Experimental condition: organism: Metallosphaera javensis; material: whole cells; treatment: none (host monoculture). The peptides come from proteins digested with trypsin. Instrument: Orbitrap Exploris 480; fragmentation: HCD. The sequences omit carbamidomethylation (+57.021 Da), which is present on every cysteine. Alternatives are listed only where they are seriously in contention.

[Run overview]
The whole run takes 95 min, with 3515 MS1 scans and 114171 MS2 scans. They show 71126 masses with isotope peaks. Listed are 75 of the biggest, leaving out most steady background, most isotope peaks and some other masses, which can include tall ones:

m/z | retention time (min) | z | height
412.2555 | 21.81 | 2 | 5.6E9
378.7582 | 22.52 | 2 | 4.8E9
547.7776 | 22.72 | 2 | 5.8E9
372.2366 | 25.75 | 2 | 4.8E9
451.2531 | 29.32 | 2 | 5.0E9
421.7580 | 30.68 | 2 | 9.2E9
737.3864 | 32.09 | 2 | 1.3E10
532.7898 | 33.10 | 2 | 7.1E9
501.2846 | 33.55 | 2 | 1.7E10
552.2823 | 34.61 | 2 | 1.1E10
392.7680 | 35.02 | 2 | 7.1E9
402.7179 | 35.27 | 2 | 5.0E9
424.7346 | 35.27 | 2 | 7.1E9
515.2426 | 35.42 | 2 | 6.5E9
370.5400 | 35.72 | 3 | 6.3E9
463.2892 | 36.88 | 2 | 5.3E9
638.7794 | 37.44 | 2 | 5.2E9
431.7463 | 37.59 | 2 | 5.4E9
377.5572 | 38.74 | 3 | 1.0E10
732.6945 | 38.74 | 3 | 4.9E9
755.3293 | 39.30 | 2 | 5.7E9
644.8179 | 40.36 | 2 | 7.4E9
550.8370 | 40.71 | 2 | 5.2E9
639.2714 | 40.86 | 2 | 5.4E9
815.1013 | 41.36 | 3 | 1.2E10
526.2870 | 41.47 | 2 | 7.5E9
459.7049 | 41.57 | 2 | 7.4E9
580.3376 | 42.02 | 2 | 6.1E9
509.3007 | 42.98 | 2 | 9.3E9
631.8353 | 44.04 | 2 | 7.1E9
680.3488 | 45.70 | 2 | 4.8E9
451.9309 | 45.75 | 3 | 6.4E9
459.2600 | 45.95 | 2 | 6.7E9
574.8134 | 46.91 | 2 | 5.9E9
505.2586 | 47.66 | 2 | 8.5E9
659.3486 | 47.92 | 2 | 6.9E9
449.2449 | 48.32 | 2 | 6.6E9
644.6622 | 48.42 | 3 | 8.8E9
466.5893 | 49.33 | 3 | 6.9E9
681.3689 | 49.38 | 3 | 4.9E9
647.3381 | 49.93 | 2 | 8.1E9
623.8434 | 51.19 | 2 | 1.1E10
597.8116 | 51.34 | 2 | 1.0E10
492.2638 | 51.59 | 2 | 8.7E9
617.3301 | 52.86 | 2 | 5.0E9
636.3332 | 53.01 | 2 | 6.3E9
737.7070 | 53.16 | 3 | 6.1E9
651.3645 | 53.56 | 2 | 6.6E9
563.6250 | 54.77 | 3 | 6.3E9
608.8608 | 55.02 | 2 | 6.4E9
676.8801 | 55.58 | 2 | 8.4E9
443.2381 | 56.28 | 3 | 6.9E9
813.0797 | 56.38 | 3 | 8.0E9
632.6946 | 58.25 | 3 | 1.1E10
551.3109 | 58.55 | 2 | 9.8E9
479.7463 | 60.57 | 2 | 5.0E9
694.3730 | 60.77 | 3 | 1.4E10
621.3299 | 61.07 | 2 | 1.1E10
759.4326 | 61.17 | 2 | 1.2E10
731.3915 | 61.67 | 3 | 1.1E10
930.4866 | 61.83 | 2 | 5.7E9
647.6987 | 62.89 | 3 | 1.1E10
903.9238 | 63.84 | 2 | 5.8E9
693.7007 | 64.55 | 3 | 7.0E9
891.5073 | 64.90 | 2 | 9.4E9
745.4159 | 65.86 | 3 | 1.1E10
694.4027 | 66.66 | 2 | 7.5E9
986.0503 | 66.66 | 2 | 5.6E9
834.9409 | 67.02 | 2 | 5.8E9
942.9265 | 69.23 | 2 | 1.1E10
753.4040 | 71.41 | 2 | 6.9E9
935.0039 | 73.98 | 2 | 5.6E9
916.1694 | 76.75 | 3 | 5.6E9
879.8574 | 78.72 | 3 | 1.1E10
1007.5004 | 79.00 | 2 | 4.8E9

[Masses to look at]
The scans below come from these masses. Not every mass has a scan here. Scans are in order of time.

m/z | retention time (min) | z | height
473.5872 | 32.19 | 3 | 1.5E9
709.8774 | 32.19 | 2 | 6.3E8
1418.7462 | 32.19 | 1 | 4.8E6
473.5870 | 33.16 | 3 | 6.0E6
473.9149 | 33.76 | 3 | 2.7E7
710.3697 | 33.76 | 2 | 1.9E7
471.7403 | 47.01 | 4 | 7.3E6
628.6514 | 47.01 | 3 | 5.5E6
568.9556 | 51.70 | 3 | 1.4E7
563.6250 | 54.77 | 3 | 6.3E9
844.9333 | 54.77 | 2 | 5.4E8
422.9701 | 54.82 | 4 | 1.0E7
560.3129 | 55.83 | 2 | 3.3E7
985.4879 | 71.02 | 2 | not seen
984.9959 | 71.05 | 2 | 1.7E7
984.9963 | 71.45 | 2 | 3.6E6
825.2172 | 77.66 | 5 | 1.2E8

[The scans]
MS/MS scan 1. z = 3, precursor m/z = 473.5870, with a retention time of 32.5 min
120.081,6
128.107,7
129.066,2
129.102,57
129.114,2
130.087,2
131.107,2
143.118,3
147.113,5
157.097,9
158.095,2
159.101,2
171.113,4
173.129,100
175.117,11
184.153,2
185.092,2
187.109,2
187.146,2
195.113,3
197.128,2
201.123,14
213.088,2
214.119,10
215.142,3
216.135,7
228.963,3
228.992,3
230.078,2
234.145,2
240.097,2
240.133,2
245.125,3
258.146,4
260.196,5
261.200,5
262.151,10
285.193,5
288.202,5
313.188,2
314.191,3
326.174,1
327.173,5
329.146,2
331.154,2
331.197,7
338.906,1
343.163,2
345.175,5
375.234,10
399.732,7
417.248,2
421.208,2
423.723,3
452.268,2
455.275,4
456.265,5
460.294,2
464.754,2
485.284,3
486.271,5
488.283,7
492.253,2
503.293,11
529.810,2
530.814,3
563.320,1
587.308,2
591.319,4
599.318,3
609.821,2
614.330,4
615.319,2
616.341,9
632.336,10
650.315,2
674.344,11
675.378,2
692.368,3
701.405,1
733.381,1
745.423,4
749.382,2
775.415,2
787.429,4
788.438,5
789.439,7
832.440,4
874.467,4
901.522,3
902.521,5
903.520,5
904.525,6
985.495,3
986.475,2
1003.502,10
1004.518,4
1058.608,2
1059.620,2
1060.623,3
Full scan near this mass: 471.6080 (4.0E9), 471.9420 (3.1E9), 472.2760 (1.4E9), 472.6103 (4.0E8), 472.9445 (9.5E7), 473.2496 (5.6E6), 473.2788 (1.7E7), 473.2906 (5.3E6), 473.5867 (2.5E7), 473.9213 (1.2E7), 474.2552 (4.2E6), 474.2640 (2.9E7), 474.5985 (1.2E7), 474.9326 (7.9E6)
Potential peptides:
* SLSKEELEQLSR 0.99
Labelled peaks: 129.114 = imm. R, 158.095 = y1-NH3, 173.129 = a2, 175.117 = y1, 201.123 = b2, 216.135 = internal SK, 240.133 = internal KE-H2O, 245.125 = y2-NH3, 258.146 = internal KE, 262.151 = y2, 345.175 = internal SKE, 375.234 = y3, 485.284 = y4-H2O, 486.271 = y4-NH3, 503.293 = y4, 609.821 = y10^2, 614.330 = y5-H2O, 615.319 = y5-NH3, 632.336 = y5, 674.344 = b6, 745.423 = y6, 787.429 = b7, 788.438 = b7 M+1, 874.467 = y7, 985.495 = y8-H2O, 986.475 = y8-NH3, 1003.502 = y8

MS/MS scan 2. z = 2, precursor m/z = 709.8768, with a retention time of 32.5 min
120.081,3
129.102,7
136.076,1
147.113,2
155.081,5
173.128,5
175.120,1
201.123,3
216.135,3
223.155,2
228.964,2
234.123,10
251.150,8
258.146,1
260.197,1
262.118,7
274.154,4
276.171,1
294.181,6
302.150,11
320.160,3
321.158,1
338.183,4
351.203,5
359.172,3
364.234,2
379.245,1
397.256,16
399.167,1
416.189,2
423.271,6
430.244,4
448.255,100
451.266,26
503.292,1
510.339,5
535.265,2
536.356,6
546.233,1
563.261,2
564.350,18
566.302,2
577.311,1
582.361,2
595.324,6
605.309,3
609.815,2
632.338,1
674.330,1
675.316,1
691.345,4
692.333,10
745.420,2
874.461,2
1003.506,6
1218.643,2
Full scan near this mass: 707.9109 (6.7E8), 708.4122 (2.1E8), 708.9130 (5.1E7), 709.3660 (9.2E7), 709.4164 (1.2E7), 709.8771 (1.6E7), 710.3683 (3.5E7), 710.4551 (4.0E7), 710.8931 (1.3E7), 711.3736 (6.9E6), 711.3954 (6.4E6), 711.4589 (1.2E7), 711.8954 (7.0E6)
The same neutral mass as scan 1, in a different charge state and at about the same time. Shared peaks include that scan's b6, y1, y4, y5, y6, y7, y8 and y10^2.
Potential peptides:
* SLSKEELEQLSR 0.90
Labelled peaks: 173.128 = a2, 175.120 = y1, 201.123 = b2, 503.292 = y4, 566.302 = y9^2, 609.815 = y10^2, 632.338 = y5, 674.330 = b6, 745.420 = y6, 874.461 = y7, 1003.506 = y8, 1218.643 = y10

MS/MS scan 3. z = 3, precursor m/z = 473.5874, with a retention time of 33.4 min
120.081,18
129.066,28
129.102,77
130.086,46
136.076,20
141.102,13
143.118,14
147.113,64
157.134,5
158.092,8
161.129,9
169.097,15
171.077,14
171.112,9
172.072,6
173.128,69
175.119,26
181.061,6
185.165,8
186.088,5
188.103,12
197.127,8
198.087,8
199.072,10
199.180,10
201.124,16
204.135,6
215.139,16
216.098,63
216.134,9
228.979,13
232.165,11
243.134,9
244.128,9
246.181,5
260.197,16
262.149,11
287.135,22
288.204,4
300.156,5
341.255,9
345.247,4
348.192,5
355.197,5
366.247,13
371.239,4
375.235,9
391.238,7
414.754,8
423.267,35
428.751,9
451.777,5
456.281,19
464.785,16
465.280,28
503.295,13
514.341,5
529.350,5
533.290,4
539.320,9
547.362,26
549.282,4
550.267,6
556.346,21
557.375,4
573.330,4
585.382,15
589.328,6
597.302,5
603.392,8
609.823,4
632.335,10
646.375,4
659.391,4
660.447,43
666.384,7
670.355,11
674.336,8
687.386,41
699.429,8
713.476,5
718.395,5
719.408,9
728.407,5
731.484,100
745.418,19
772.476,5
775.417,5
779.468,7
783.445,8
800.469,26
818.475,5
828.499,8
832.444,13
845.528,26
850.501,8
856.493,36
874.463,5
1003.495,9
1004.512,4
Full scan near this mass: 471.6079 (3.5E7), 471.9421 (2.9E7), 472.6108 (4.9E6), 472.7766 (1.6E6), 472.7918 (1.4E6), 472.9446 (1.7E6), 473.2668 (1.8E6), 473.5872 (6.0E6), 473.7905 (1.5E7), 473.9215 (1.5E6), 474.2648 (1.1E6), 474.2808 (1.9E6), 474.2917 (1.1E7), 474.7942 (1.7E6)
The same precursor as scan 1. Shared peaks include scan 1's y2, y3, y4, y5, y6, y7, y8 and y10^2.
Potential peptides:
* SLSKEELEQLSR 0.90
Labelled peaks: 158.092 = y1-NH3, 173.128 = a2, 175.119 = y1, 201.124 = b2, 262.149 = y2, 375.235 = y3, 503.295 = y4, 609.823 = y10^2, 632.335 = y5, 674.336 = b6, 745.418 = y6, 874.463 = y7, 1003.495 = y8

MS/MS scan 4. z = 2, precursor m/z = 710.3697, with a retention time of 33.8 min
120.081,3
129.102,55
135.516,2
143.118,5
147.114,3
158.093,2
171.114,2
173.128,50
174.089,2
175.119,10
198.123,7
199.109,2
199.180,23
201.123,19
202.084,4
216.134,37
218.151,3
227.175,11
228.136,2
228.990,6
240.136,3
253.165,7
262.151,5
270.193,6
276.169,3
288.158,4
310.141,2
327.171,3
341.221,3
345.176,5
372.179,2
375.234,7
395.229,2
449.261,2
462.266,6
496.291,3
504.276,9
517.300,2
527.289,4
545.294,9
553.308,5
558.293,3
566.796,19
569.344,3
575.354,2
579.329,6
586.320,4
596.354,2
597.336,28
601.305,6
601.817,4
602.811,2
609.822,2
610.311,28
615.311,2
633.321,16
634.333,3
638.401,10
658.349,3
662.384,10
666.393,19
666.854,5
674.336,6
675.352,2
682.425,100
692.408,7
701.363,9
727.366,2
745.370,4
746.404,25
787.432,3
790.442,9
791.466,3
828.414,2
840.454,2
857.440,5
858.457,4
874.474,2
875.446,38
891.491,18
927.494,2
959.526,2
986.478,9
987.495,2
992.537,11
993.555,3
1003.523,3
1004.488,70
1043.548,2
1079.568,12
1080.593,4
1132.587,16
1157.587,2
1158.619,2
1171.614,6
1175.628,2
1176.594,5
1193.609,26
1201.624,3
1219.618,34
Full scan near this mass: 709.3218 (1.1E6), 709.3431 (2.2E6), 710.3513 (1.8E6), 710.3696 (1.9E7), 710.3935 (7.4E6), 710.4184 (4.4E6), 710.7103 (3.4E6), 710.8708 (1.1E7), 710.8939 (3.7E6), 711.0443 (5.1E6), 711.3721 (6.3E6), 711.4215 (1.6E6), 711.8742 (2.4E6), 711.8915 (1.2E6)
Relative to scan 3, the neutral mass is about 0.98 Da heavier. The peaks in common include that scan's b2, b6, y1, y2 and y3. Moved by the same mass: scan 3's y4 to 504.276, y5 to 633.321, y6 to 746.404, y7 to 875.446, y8 to 1004.488.
Potential peptides:
* SLSKEELEQ[+0.9840]LSR 0.99
Labelled peaks: 158.093 = y1-NH3, 173.128 = a2, 175.119 = y1, 198.123 = internal SK-H2O, 201.123 = b2, 216.134 = internal SK, 262.151 = y2, 288.158 = b3, 345.176 = internal SKE, 372.179 = internal EEL, 375.234 = y3, 504.276 = y4, 517.300 = a5, 545.294 = b5, 566.796 = y9^2, 601.305 = y10-H2O^2, 610.311 = y10^2, 615.311 = y5-H2O, 633.321 = y5, 666.854 = y11^2, 674.336 = b6, 701.363 = parent-H2O^2, 746.404 = y6, 857.440 = y7-H2O, 875.446 = y7, 986.478 = y8-H2O, 1004.488 = y8, 1132.587 = y9, 1219.618 = y10

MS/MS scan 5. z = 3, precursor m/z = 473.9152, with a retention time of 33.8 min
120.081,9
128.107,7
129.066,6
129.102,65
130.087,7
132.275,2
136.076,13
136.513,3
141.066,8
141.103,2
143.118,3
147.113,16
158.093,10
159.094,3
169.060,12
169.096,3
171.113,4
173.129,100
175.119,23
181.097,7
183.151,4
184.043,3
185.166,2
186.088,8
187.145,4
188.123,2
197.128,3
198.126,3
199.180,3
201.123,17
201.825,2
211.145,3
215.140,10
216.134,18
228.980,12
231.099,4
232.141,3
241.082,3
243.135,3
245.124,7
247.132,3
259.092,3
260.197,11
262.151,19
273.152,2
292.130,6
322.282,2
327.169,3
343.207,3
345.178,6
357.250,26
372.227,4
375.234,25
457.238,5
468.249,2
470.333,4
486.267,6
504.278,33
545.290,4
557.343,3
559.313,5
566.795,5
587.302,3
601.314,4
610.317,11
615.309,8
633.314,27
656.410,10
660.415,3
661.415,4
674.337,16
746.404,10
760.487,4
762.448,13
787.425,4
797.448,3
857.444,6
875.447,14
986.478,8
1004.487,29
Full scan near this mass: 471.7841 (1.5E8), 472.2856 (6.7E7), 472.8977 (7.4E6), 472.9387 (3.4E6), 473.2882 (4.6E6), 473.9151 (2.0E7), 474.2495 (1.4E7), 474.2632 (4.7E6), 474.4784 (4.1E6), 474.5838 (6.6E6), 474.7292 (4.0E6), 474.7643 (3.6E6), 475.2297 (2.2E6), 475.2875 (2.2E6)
Same neutral mass as scan 4, at another charge and at about the same time. The peaks in common include scan 4's y3, y4, y5, y6, y7, y8, y9^2 and y10^2.
Potential peptides:
* SLSKEELEQ[+0.9840]LSR 0.99
Labelled peaks: 158.093 = y1-NH3, 173.129 = a2, 175.119 = y1, 188.123 = y3^2, 198.126 = internal SK-H2O, 201.123 = b2, 215.140 = internal EL-CO, 216.134 = internal SK, 231.099 = internal EE-CO, 241.082 = internal EE-H2O, 243.135 = internal EL, 245.124 = y2-NH3, 259.092 = internal EE, 262.151 = y2, 273.152 = b5^2, 327.169 = internal SKE-H2O, 345.178 = internal SKE, 375.234 = y3, 486.267 = y4-H2O, 504.278 = y4, 545.290 = b5, 566.795 = y9^2, 601.314 = y10-H2O^2, 610.317 = y10^2, 615.309 = y5-H2O, 633.314 = y5, 674.337 = b6, 746.404 = y6, 787.425 = b7, 857.444 = y7-H2O, 875.447 = y7, 986.478 = y8-H2O, 1004.487 = y8

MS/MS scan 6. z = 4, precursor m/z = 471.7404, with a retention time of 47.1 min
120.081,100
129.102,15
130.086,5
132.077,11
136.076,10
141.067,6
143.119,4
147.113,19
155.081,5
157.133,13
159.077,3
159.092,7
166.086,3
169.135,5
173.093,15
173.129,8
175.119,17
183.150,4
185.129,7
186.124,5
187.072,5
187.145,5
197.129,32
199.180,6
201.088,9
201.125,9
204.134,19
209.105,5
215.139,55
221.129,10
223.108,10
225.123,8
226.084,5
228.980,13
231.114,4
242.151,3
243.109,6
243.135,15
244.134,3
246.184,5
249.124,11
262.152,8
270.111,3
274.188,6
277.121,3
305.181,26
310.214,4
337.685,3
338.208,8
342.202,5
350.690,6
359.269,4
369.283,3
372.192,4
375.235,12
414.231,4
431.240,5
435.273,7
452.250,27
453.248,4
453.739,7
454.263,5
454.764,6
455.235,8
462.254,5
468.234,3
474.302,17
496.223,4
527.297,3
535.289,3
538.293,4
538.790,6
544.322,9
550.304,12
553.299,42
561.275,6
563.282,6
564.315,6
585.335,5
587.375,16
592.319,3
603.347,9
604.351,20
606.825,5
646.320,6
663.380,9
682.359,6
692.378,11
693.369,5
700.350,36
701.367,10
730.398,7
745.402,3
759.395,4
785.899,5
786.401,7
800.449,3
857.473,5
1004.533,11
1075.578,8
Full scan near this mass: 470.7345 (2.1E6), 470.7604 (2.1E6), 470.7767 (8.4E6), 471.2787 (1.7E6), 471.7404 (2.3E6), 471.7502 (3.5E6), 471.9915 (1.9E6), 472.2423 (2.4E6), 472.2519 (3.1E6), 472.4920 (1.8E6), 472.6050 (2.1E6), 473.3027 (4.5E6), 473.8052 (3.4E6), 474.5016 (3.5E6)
Potential peptides:
* IAEGETAHAFGHLDFIR 0.99
Labelled peaks: 120.081 = imm. F, 157.133 = a2, 175.119 = y1, 185.129 = b2, 435.273 = y3, 462.254 = y12^3, 538.293 = y9^2, 550.304 = y4, 606.825 = y10^2, 663.380 = y5, 785.899 = y14^2, 786.401 = y14^2 M+1, 800.449 = y6, 857.473 = y7, 1004.533 = y8, 1075.578 = y9

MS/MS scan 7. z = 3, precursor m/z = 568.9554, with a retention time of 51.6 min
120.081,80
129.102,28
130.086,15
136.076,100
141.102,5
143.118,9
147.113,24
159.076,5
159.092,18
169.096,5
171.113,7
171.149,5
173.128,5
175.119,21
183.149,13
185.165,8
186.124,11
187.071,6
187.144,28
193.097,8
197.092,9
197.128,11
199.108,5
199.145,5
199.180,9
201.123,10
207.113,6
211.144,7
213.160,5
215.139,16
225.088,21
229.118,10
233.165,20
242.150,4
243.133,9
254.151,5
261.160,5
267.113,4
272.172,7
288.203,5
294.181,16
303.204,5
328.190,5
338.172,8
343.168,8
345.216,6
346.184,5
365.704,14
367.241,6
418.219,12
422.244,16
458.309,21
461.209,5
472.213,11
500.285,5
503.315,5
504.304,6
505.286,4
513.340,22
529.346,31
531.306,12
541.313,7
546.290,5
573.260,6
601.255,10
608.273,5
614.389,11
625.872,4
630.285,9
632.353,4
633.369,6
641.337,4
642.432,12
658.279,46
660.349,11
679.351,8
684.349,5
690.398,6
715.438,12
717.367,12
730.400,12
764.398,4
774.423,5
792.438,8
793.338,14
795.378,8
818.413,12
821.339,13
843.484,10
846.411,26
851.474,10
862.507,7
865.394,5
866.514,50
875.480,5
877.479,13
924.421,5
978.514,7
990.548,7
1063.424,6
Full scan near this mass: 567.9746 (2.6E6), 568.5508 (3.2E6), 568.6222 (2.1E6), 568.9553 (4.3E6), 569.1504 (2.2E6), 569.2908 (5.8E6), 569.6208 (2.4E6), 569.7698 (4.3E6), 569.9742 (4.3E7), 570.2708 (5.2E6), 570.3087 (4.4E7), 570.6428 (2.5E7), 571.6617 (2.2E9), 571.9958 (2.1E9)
Potential peptides:
* RADEEGYP[+15.9949]EIAGLLR 0.75
* another sequence or form 0.25
Labelled peaks: 136.076 = imm. Y, 175.119 = y1, 242.150 = internal IAG, 288.203 = y2, 343.168 = b3, 458.309 = y4, 472.213 = b4, 529.346 = y5, 573.260 = a5, 601.255 = b5, 630.285 = a6, 642.432 = y6, 658.279 = b6, 821.339 = b7, 866.514 = y8-H2O, 1063.424 = b9

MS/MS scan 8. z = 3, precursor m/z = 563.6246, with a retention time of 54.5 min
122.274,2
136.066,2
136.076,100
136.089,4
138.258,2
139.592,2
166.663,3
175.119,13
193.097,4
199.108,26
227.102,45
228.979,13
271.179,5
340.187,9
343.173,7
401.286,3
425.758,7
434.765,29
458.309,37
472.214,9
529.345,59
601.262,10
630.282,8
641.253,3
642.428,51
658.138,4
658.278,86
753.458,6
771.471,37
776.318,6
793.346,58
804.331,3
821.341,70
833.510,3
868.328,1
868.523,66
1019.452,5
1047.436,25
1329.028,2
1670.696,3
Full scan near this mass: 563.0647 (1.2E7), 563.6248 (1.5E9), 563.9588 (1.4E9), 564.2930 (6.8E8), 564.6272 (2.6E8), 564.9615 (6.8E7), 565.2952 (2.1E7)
Potential peptides:
* RADEEGYPEIAGLLR 0.99
Labelled peaks: 136.076 = imm. Y, 136.089 = y2-NH3^2, 175.119 = y1, 199.108 = internal PE-CO, 227.102 = internal PE, 271.179 = y2-NH3, 340.187 = internal PEI, 343.173 = b3, 401.286 = y3, 425.758 = y8-H2O^2, 434.765 = y8^2, 458.309 = y4, 472.214 = b4, 529.345 = y5, 601.262 = b5, 630.282 = a6, 641.253 = b6-NH3, 642.428 = y6, 658.278 = b6, 753.458 = y7-H2O, 771.471 = y7, 793.346 = a7, 821.341 = b7, 868.523 = y8, 1047.436 = b9

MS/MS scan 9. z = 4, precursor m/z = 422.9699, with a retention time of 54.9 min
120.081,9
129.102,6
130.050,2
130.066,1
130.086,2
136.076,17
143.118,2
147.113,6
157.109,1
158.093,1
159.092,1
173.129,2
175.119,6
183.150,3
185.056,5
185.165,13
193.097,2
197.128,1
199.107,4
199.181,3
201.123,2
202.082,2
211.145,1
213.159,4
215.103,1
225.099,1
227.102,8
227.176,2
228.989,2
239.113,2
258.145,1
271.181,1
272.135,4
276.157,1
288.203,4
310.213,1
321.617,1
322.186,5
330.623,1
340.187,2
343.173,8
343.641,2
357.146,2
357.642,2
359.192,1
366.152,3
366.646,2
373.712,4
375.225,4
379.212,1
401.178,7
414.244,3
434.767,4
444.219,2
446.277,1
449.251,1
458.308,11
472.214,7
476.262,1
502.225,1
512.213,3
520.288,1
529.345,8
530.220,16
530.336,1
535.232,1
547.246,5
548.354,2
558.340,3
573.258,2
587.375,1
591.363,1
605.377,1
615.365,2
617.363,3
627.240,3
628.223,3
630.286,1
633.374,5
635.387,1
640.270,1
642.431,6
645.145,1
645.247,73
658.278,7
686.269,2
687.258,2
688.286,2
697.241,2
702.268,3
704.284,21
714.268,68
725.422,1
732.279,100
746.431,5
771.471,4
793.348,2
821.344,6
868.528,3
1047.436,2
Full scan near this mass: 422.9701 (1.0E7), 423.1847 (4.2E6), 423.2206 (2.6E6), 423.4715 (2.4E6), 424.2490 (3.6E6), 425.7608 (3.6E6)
The same neutral mass as scan 8, in a different charge state and at about the same time. The peaks in common include that scan's b9, y1, y4, y5, y6, y7, y8 and y8^2.
Potential peptides:
* RADEEGYPEIAGLLR 0.99
Labelled peaks: 136.076 = imm. Y, 157.109 = y1-H2O, 158.093 = y1-NH3, 175.119 = y1, 288.203 = y2, 343.173 = b3, 434.767 = y8^2, 444.219 = a4, 458.308 = y4, 472.214 = b4, 529.345 = y5, 630.286 = a6, 640.270 = b6-H2O, 642.431 = y6, 658.278 = b6, 771.471 = y7, 793.348 = a7, 821.344 = b7, 868.528 = y8, 1047.436 = b9

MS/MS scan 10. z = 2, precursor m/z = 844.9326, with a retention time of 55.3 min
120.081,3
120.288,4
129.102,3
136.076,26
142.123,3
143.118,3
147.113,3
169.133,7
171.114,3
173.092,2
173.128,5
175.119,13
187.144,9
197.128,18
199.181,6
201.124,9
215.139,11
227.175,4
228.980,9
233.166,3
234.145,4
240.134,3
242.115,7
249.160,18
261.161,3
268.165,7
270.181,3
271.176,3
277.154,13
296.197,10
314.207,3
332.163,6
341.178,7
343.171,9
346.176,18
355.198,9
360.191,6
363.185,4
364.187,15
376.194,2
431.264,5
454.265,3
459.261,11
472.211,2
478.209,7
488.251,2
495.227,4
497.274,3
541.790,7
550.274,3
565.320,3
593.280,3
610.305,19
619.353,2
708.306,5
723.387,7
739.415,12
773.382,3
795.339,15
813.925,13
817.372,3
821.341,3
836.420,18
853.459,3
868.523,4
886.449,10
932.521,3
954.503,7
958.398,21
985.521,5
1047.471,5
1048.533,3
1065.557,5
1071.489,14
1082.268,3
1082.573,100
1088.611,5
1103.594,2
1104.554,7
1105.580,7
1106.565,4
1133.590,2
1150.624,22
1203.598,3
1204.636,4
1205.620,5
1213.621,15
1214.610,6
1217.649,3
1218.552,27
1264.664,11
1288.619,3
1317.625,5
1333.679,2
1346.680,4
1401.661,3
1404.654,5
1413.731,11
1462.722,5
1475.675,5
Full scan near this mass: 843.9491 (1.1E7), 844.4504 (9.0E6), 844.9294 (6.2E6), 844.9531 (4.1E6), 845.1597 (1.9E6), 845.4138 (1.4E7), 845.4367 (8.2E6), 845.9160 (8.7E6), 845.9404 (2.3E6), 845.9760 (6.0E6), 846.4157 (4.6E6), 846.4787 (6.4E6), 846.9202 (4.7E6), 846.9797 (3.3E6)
The same neutral mass as scan 9, at another charge and at about the same time. The peaks in common include that scan's b3, b4, b7, y1 and y8.
Potential peptides:
* RADEEGYPEIAGLLR 0.90
Labelled peaks: 136.076 = imm. Y, 175.119 = y1, 271.176 = y2-NH3, 343.171 = b3, 472.211 = b4, 821.341 = b7, 836.420 = parent-NH3^2, 868.523 = y8, 1088.611 = y10, 1217.649 = y11, 1346.680 = y12, 1401.661 = b13

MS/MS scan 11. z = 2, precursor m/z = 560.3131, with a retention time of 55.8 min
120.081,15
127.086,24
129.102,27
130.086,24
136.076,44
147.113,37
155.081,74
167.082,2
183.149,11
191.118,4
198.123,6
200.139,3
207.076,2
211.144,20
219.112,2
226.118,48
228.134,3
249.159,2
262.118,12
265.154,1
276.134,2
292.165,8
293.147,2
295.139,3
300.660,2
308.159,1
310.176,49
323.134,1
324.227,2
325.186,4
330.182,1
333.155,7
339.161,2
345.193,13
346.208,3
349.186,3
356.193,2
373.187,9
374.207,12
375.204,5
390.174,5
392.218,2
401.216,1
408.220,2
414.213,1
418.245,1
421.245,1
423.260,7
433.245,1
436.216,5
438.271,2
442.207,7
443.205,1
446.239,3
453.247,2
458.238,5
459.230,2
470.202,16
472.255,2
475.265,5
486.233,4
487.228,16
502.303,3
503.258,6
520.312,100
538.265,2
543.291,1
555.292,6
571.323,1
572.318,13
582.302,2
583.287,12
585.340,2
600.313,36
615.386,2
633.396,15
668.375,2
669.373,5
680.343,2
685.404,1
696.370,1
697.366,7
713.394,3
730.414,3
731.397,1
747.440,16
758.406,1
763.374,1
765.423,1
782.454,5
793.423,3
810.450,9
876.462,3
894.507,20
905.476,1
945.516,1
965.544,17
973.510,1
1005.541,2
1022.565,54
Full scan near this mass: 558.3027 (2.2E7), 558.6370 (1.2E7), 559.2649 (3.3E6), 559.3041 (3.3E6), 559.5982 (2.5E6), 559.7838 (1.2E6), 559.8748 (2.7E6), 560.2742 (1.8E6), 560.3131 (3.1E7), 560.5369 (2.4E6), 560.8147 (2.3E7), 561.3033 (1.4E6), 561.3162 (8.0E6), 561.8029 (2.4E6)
Potential peptides:
* PGAFNLPLYK 0.99
Labelled peaks: 120.081 = imm. F, 127.086 = a2, 129.102 = y1-H2O, 130.086 = y1-NH3, 136.076 = imm. Y, 147.113 = y1, 155.081 = b2, 183.149 = internal LP-CO, 191.118 = internal AF-CO, 198.123 = a3, 200.139 = internal NL-CO, 211.144 = internal LP, 219.112 = internal AF, 226.118 = b3, 228.134 = internal NL, 262.118 = internal FN, 276.134 = internal GAF, 292.165 = y2-H2O, 293.147 = y2-NH3, 310.176 = y2, 324.227 = internal LPL, 325.186 = internal NLP, 333.155 = internal AFN, 345.193 = a4, 373.187 = b4, 374.207 = internal PLY, 375.204 = internal FNL, 390.174 = internal GAFN, 423.260 = y3, 438.271 = internal NLPL, 446.239 = internal AFNL, 470.202 = b5-NH3, 472.255 = internal FNLP, 487.228 = b5, 502.303 = y4-H2O, 520.312 = y4, 572.318 = a6, 582.302 = b6-H2O, 583.287 = b6-NH3, 600.313 = b6, 633.396 = y5, 669.373 = a7, 680.343 = b7-NH3, 697.366 = b7, 730.414 = y6-NH3, 747.440 = y6, 782.454 = a8, 793.423 = b8-NH3, 810.450 = b8, 894.507 = y7, 945.516 = a9, 965.544 = y8, 973.510 = b9, 1005.541 = y9-NH3, 1022.565 = y9

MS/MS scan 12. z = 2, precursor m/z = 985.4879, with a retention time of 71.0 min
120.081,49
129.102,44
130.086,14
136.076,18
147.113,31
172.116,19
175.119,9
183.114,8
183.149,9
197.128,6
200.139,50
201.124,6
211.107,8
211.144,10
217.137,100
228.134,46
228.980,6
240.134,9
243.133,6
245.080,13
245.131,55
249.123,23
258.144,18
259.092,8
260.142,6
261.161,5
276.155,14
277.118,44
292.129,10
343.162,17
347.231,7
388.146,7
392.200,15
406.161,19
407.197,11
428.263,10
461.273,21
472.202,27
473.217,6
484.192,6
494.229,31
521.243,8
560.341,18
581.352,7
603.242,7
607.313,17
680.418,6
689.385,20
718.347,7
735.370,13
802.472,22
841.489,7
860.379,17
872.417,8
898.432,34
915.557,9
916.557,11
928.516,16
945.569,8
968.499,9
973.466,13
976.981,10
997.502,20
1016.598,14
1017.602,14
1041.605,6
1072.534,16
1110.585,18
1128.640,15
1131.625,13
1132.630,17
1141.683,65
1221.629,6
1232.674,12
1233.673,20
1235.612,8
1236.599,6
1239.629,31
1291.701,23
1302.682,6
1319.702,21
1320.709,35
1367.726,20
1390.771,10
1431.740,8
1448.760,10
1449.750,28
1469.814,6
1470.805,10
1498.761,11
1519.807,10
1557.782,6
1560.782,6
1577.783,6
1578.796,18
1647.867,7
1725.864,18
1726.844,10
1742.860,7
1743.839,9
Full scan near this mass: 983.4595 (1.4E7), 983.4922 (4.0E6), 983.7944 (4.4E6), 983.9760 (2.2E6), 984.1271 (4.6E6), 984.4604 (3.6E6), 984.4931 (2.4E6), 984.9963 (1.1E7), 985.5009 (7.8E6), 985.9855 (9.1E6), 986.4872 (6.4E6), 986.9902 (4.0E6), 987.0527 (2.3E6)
Potential peptides: unknown

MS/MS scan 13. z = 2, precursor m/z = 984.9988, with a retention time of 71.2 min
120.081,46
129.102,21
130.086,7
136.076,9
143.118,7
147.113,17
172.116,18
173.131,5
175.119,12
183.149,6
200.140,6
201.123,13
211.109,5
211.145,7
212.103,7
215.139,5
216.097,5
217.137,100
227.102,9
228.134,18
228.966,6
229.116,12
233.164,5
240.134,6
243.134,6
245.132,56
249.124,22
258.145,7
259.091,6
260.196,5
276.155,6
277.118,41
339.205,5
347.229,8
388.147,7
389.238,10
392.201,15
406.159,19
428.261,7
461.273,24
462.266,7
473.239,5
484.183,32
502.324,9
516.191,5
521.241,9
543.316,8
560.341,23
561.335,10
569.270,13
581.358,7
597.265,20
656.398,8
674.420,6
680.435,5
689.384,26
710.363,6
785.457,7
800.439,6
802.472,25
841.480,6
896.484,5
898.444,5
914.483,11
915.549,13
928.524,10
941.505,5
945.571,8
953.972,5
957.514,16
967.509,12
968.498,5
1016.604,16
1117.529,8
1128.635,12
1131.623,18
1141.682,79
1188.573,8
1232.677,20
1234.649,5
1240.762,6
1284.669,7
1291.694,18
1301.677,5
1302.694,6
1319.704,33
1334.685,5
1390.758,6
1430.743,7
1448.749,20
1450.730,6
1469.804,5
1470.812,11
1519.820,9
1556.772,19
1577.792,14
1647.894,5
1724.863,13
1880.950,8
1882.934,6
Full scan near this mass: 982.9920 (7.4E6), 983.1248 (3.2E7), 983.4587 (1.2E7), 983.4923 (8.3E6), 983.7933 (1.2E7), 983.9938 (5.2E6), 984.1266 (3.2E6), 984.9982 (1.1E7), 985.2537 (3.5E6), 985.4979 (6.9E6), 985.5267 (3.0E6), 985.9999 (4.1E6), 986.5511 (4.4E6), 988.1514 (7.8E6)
Potential peptides:
* MIFEESTDTLLEVNSLK 0.99
Labelled peaks: 120.081 = imm. F, 129.102 = y1-H2O, 130.086 = y1-NH3, 147.113 = y1, 173.131 = internal SL-CO, 201.123 = internal SL, 215.139 = internal TL, 217.137 = a2, 243.134 = internal LE, 245.132 = b2, 249.124 = internal FE-CO, 259.091 = internal EE, 260.196 = y2, 277.118 = internal FE, 347.229 = y3, 392.201 = b3, 406.159 = internal FEE, 461.273 = y4, 521.241 = b4, 543.316 = y5-NH3, 560.341 = y5, 689.384 = y6, 802.472 = y7, 915.549 = y8, 1016.604 = y9, 1131.623 = y10, 1232.677 = y11, 1302.694 = y12-NH3, 1319.704 = y12, 1430.743 = y13-H2O, 1448.749 = y13, 1577.792 = y14, 1724.863 = y15

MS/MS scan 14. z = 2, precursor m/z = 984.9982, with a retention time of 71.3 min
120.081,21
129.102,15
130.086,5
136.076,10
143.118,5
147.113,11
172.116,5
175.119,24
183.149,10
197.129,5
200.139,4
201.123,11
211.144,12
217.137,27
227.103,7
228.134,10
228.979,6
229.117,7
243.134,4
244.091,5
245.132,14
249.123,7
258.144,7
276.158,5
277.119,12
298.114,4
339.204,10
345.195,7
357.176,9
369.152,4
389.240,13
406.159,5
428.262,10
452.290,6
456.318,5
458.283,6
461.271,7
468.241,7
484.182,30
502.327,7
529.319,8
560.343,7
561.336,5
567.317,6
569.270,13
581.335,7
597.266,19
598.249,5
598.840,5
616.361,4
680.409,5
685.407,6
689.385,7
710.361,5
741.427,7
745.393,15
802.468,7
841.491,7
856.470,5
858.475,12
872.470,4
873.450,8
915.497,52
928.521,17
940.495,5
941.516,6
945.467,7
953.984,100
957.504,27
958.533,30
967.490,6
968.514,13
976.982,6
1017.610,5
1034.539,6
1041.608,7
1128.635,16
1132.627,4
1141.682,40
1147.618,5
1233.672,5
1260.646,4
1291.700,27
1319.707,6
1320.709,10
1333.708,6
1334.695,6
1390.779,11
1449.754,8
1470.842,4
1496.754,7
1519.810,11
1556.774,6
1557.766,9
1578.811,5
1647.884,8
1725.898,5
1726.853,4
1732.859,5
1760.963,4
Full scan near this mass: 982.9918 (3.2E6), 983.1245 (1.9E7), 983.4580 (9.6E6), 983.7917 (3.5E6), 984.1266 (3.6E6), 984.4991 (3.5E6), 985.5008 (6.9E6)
Same precursor as scan 13 and at about the same time. The peaks in common include that scan's b2, y1, y4, y5, y6, y7 and y12.
Potential peptides:
* MIFEESTDTLLEVNSLK 0.90
Labelled peaks: 120.081 = imm. F, 129.102 = y1-H2O, 130.086 = y1-NH3, 147.113 = y1, 217.137 = a2, 245.132 = b2, 458.283 = y8^2, 461.271 = y4, 560.343 = y5, 689.385 = y6, 802.468 = y7, 1319.707 = y12

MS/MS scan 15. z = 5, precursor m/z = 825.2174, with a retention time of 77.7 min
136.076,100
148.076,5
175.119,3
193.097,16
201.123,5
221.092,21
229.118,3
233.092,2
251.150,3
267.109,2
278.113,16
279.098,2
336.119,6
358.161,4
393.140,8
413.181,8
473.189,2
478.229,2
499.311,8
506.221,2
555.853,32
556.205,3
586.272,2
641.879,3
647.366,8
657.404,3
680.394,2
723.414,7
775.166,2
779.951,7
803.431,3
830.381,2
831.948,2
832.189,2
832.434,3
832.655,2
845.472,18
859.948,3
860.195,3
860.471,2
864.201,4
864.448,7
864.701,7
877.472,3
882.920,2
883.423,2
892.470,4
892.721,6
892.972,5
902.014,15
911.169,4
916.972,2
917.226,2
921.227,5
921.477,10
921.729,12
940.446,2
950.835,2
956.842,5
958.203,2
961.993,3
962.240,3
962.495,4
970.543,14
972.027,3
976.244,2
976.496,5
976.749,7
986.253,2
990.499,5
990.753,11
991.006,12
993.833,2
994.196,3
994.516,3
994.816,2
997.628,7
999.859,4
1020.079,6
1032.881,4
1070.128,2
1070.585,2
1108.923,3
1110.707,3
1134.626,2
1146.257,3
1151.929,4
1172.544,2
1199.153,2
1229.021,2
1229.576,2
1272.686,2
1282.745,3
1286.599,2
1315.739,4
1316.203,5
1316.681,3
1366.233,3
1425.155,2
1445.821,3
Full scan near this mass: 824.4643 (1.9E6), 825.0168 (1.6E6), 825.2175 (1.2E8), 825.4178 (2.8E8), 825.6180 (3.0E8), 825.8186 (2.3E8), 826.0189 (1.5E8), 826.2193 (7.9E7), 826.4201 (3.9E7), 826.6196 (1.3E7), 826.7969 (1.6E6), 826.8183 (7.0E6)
Potential peptides: unknown

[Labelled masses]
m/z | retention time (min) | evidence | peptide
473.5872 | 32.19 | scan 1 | SLSKEELEQLSR
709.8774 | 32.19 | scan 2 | SLSKEELEQLSR
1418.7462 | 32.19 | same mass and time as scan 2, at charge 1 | SLSKEELEQLSR
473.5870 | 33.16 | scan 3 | SLSKEELEQLSR
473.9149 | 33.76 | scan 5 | SLSKEELEQ[+0.9840]LSR
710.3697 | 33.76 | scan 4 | SLSKEELEQ[+0.9840]LSR
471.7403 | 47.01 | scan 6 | IAEGETAHAFGHLDFIR
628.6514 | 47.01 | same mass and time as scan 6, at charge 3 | IAEGETAHAFGHLDFIR
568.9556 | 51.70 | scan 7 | RADEEGYP[+15.9949]EIAGLLR (uncertain)
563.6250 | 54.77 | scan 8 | RADEEGYPEIAGLLR
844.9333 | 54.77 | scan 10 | RADEEGYPEIAGLLR
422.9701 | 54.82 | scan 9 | RADEEGYPEIAGLLR
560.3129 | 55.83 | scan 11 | PGAFNLPLYK
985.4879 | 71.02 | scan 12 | unassigned
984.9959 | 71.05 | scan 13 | MIFEESTDTLLEVNSLK
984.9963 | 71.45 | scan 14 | MIFEESTDTLLEVNSLK
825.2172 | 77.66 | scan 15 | unassigned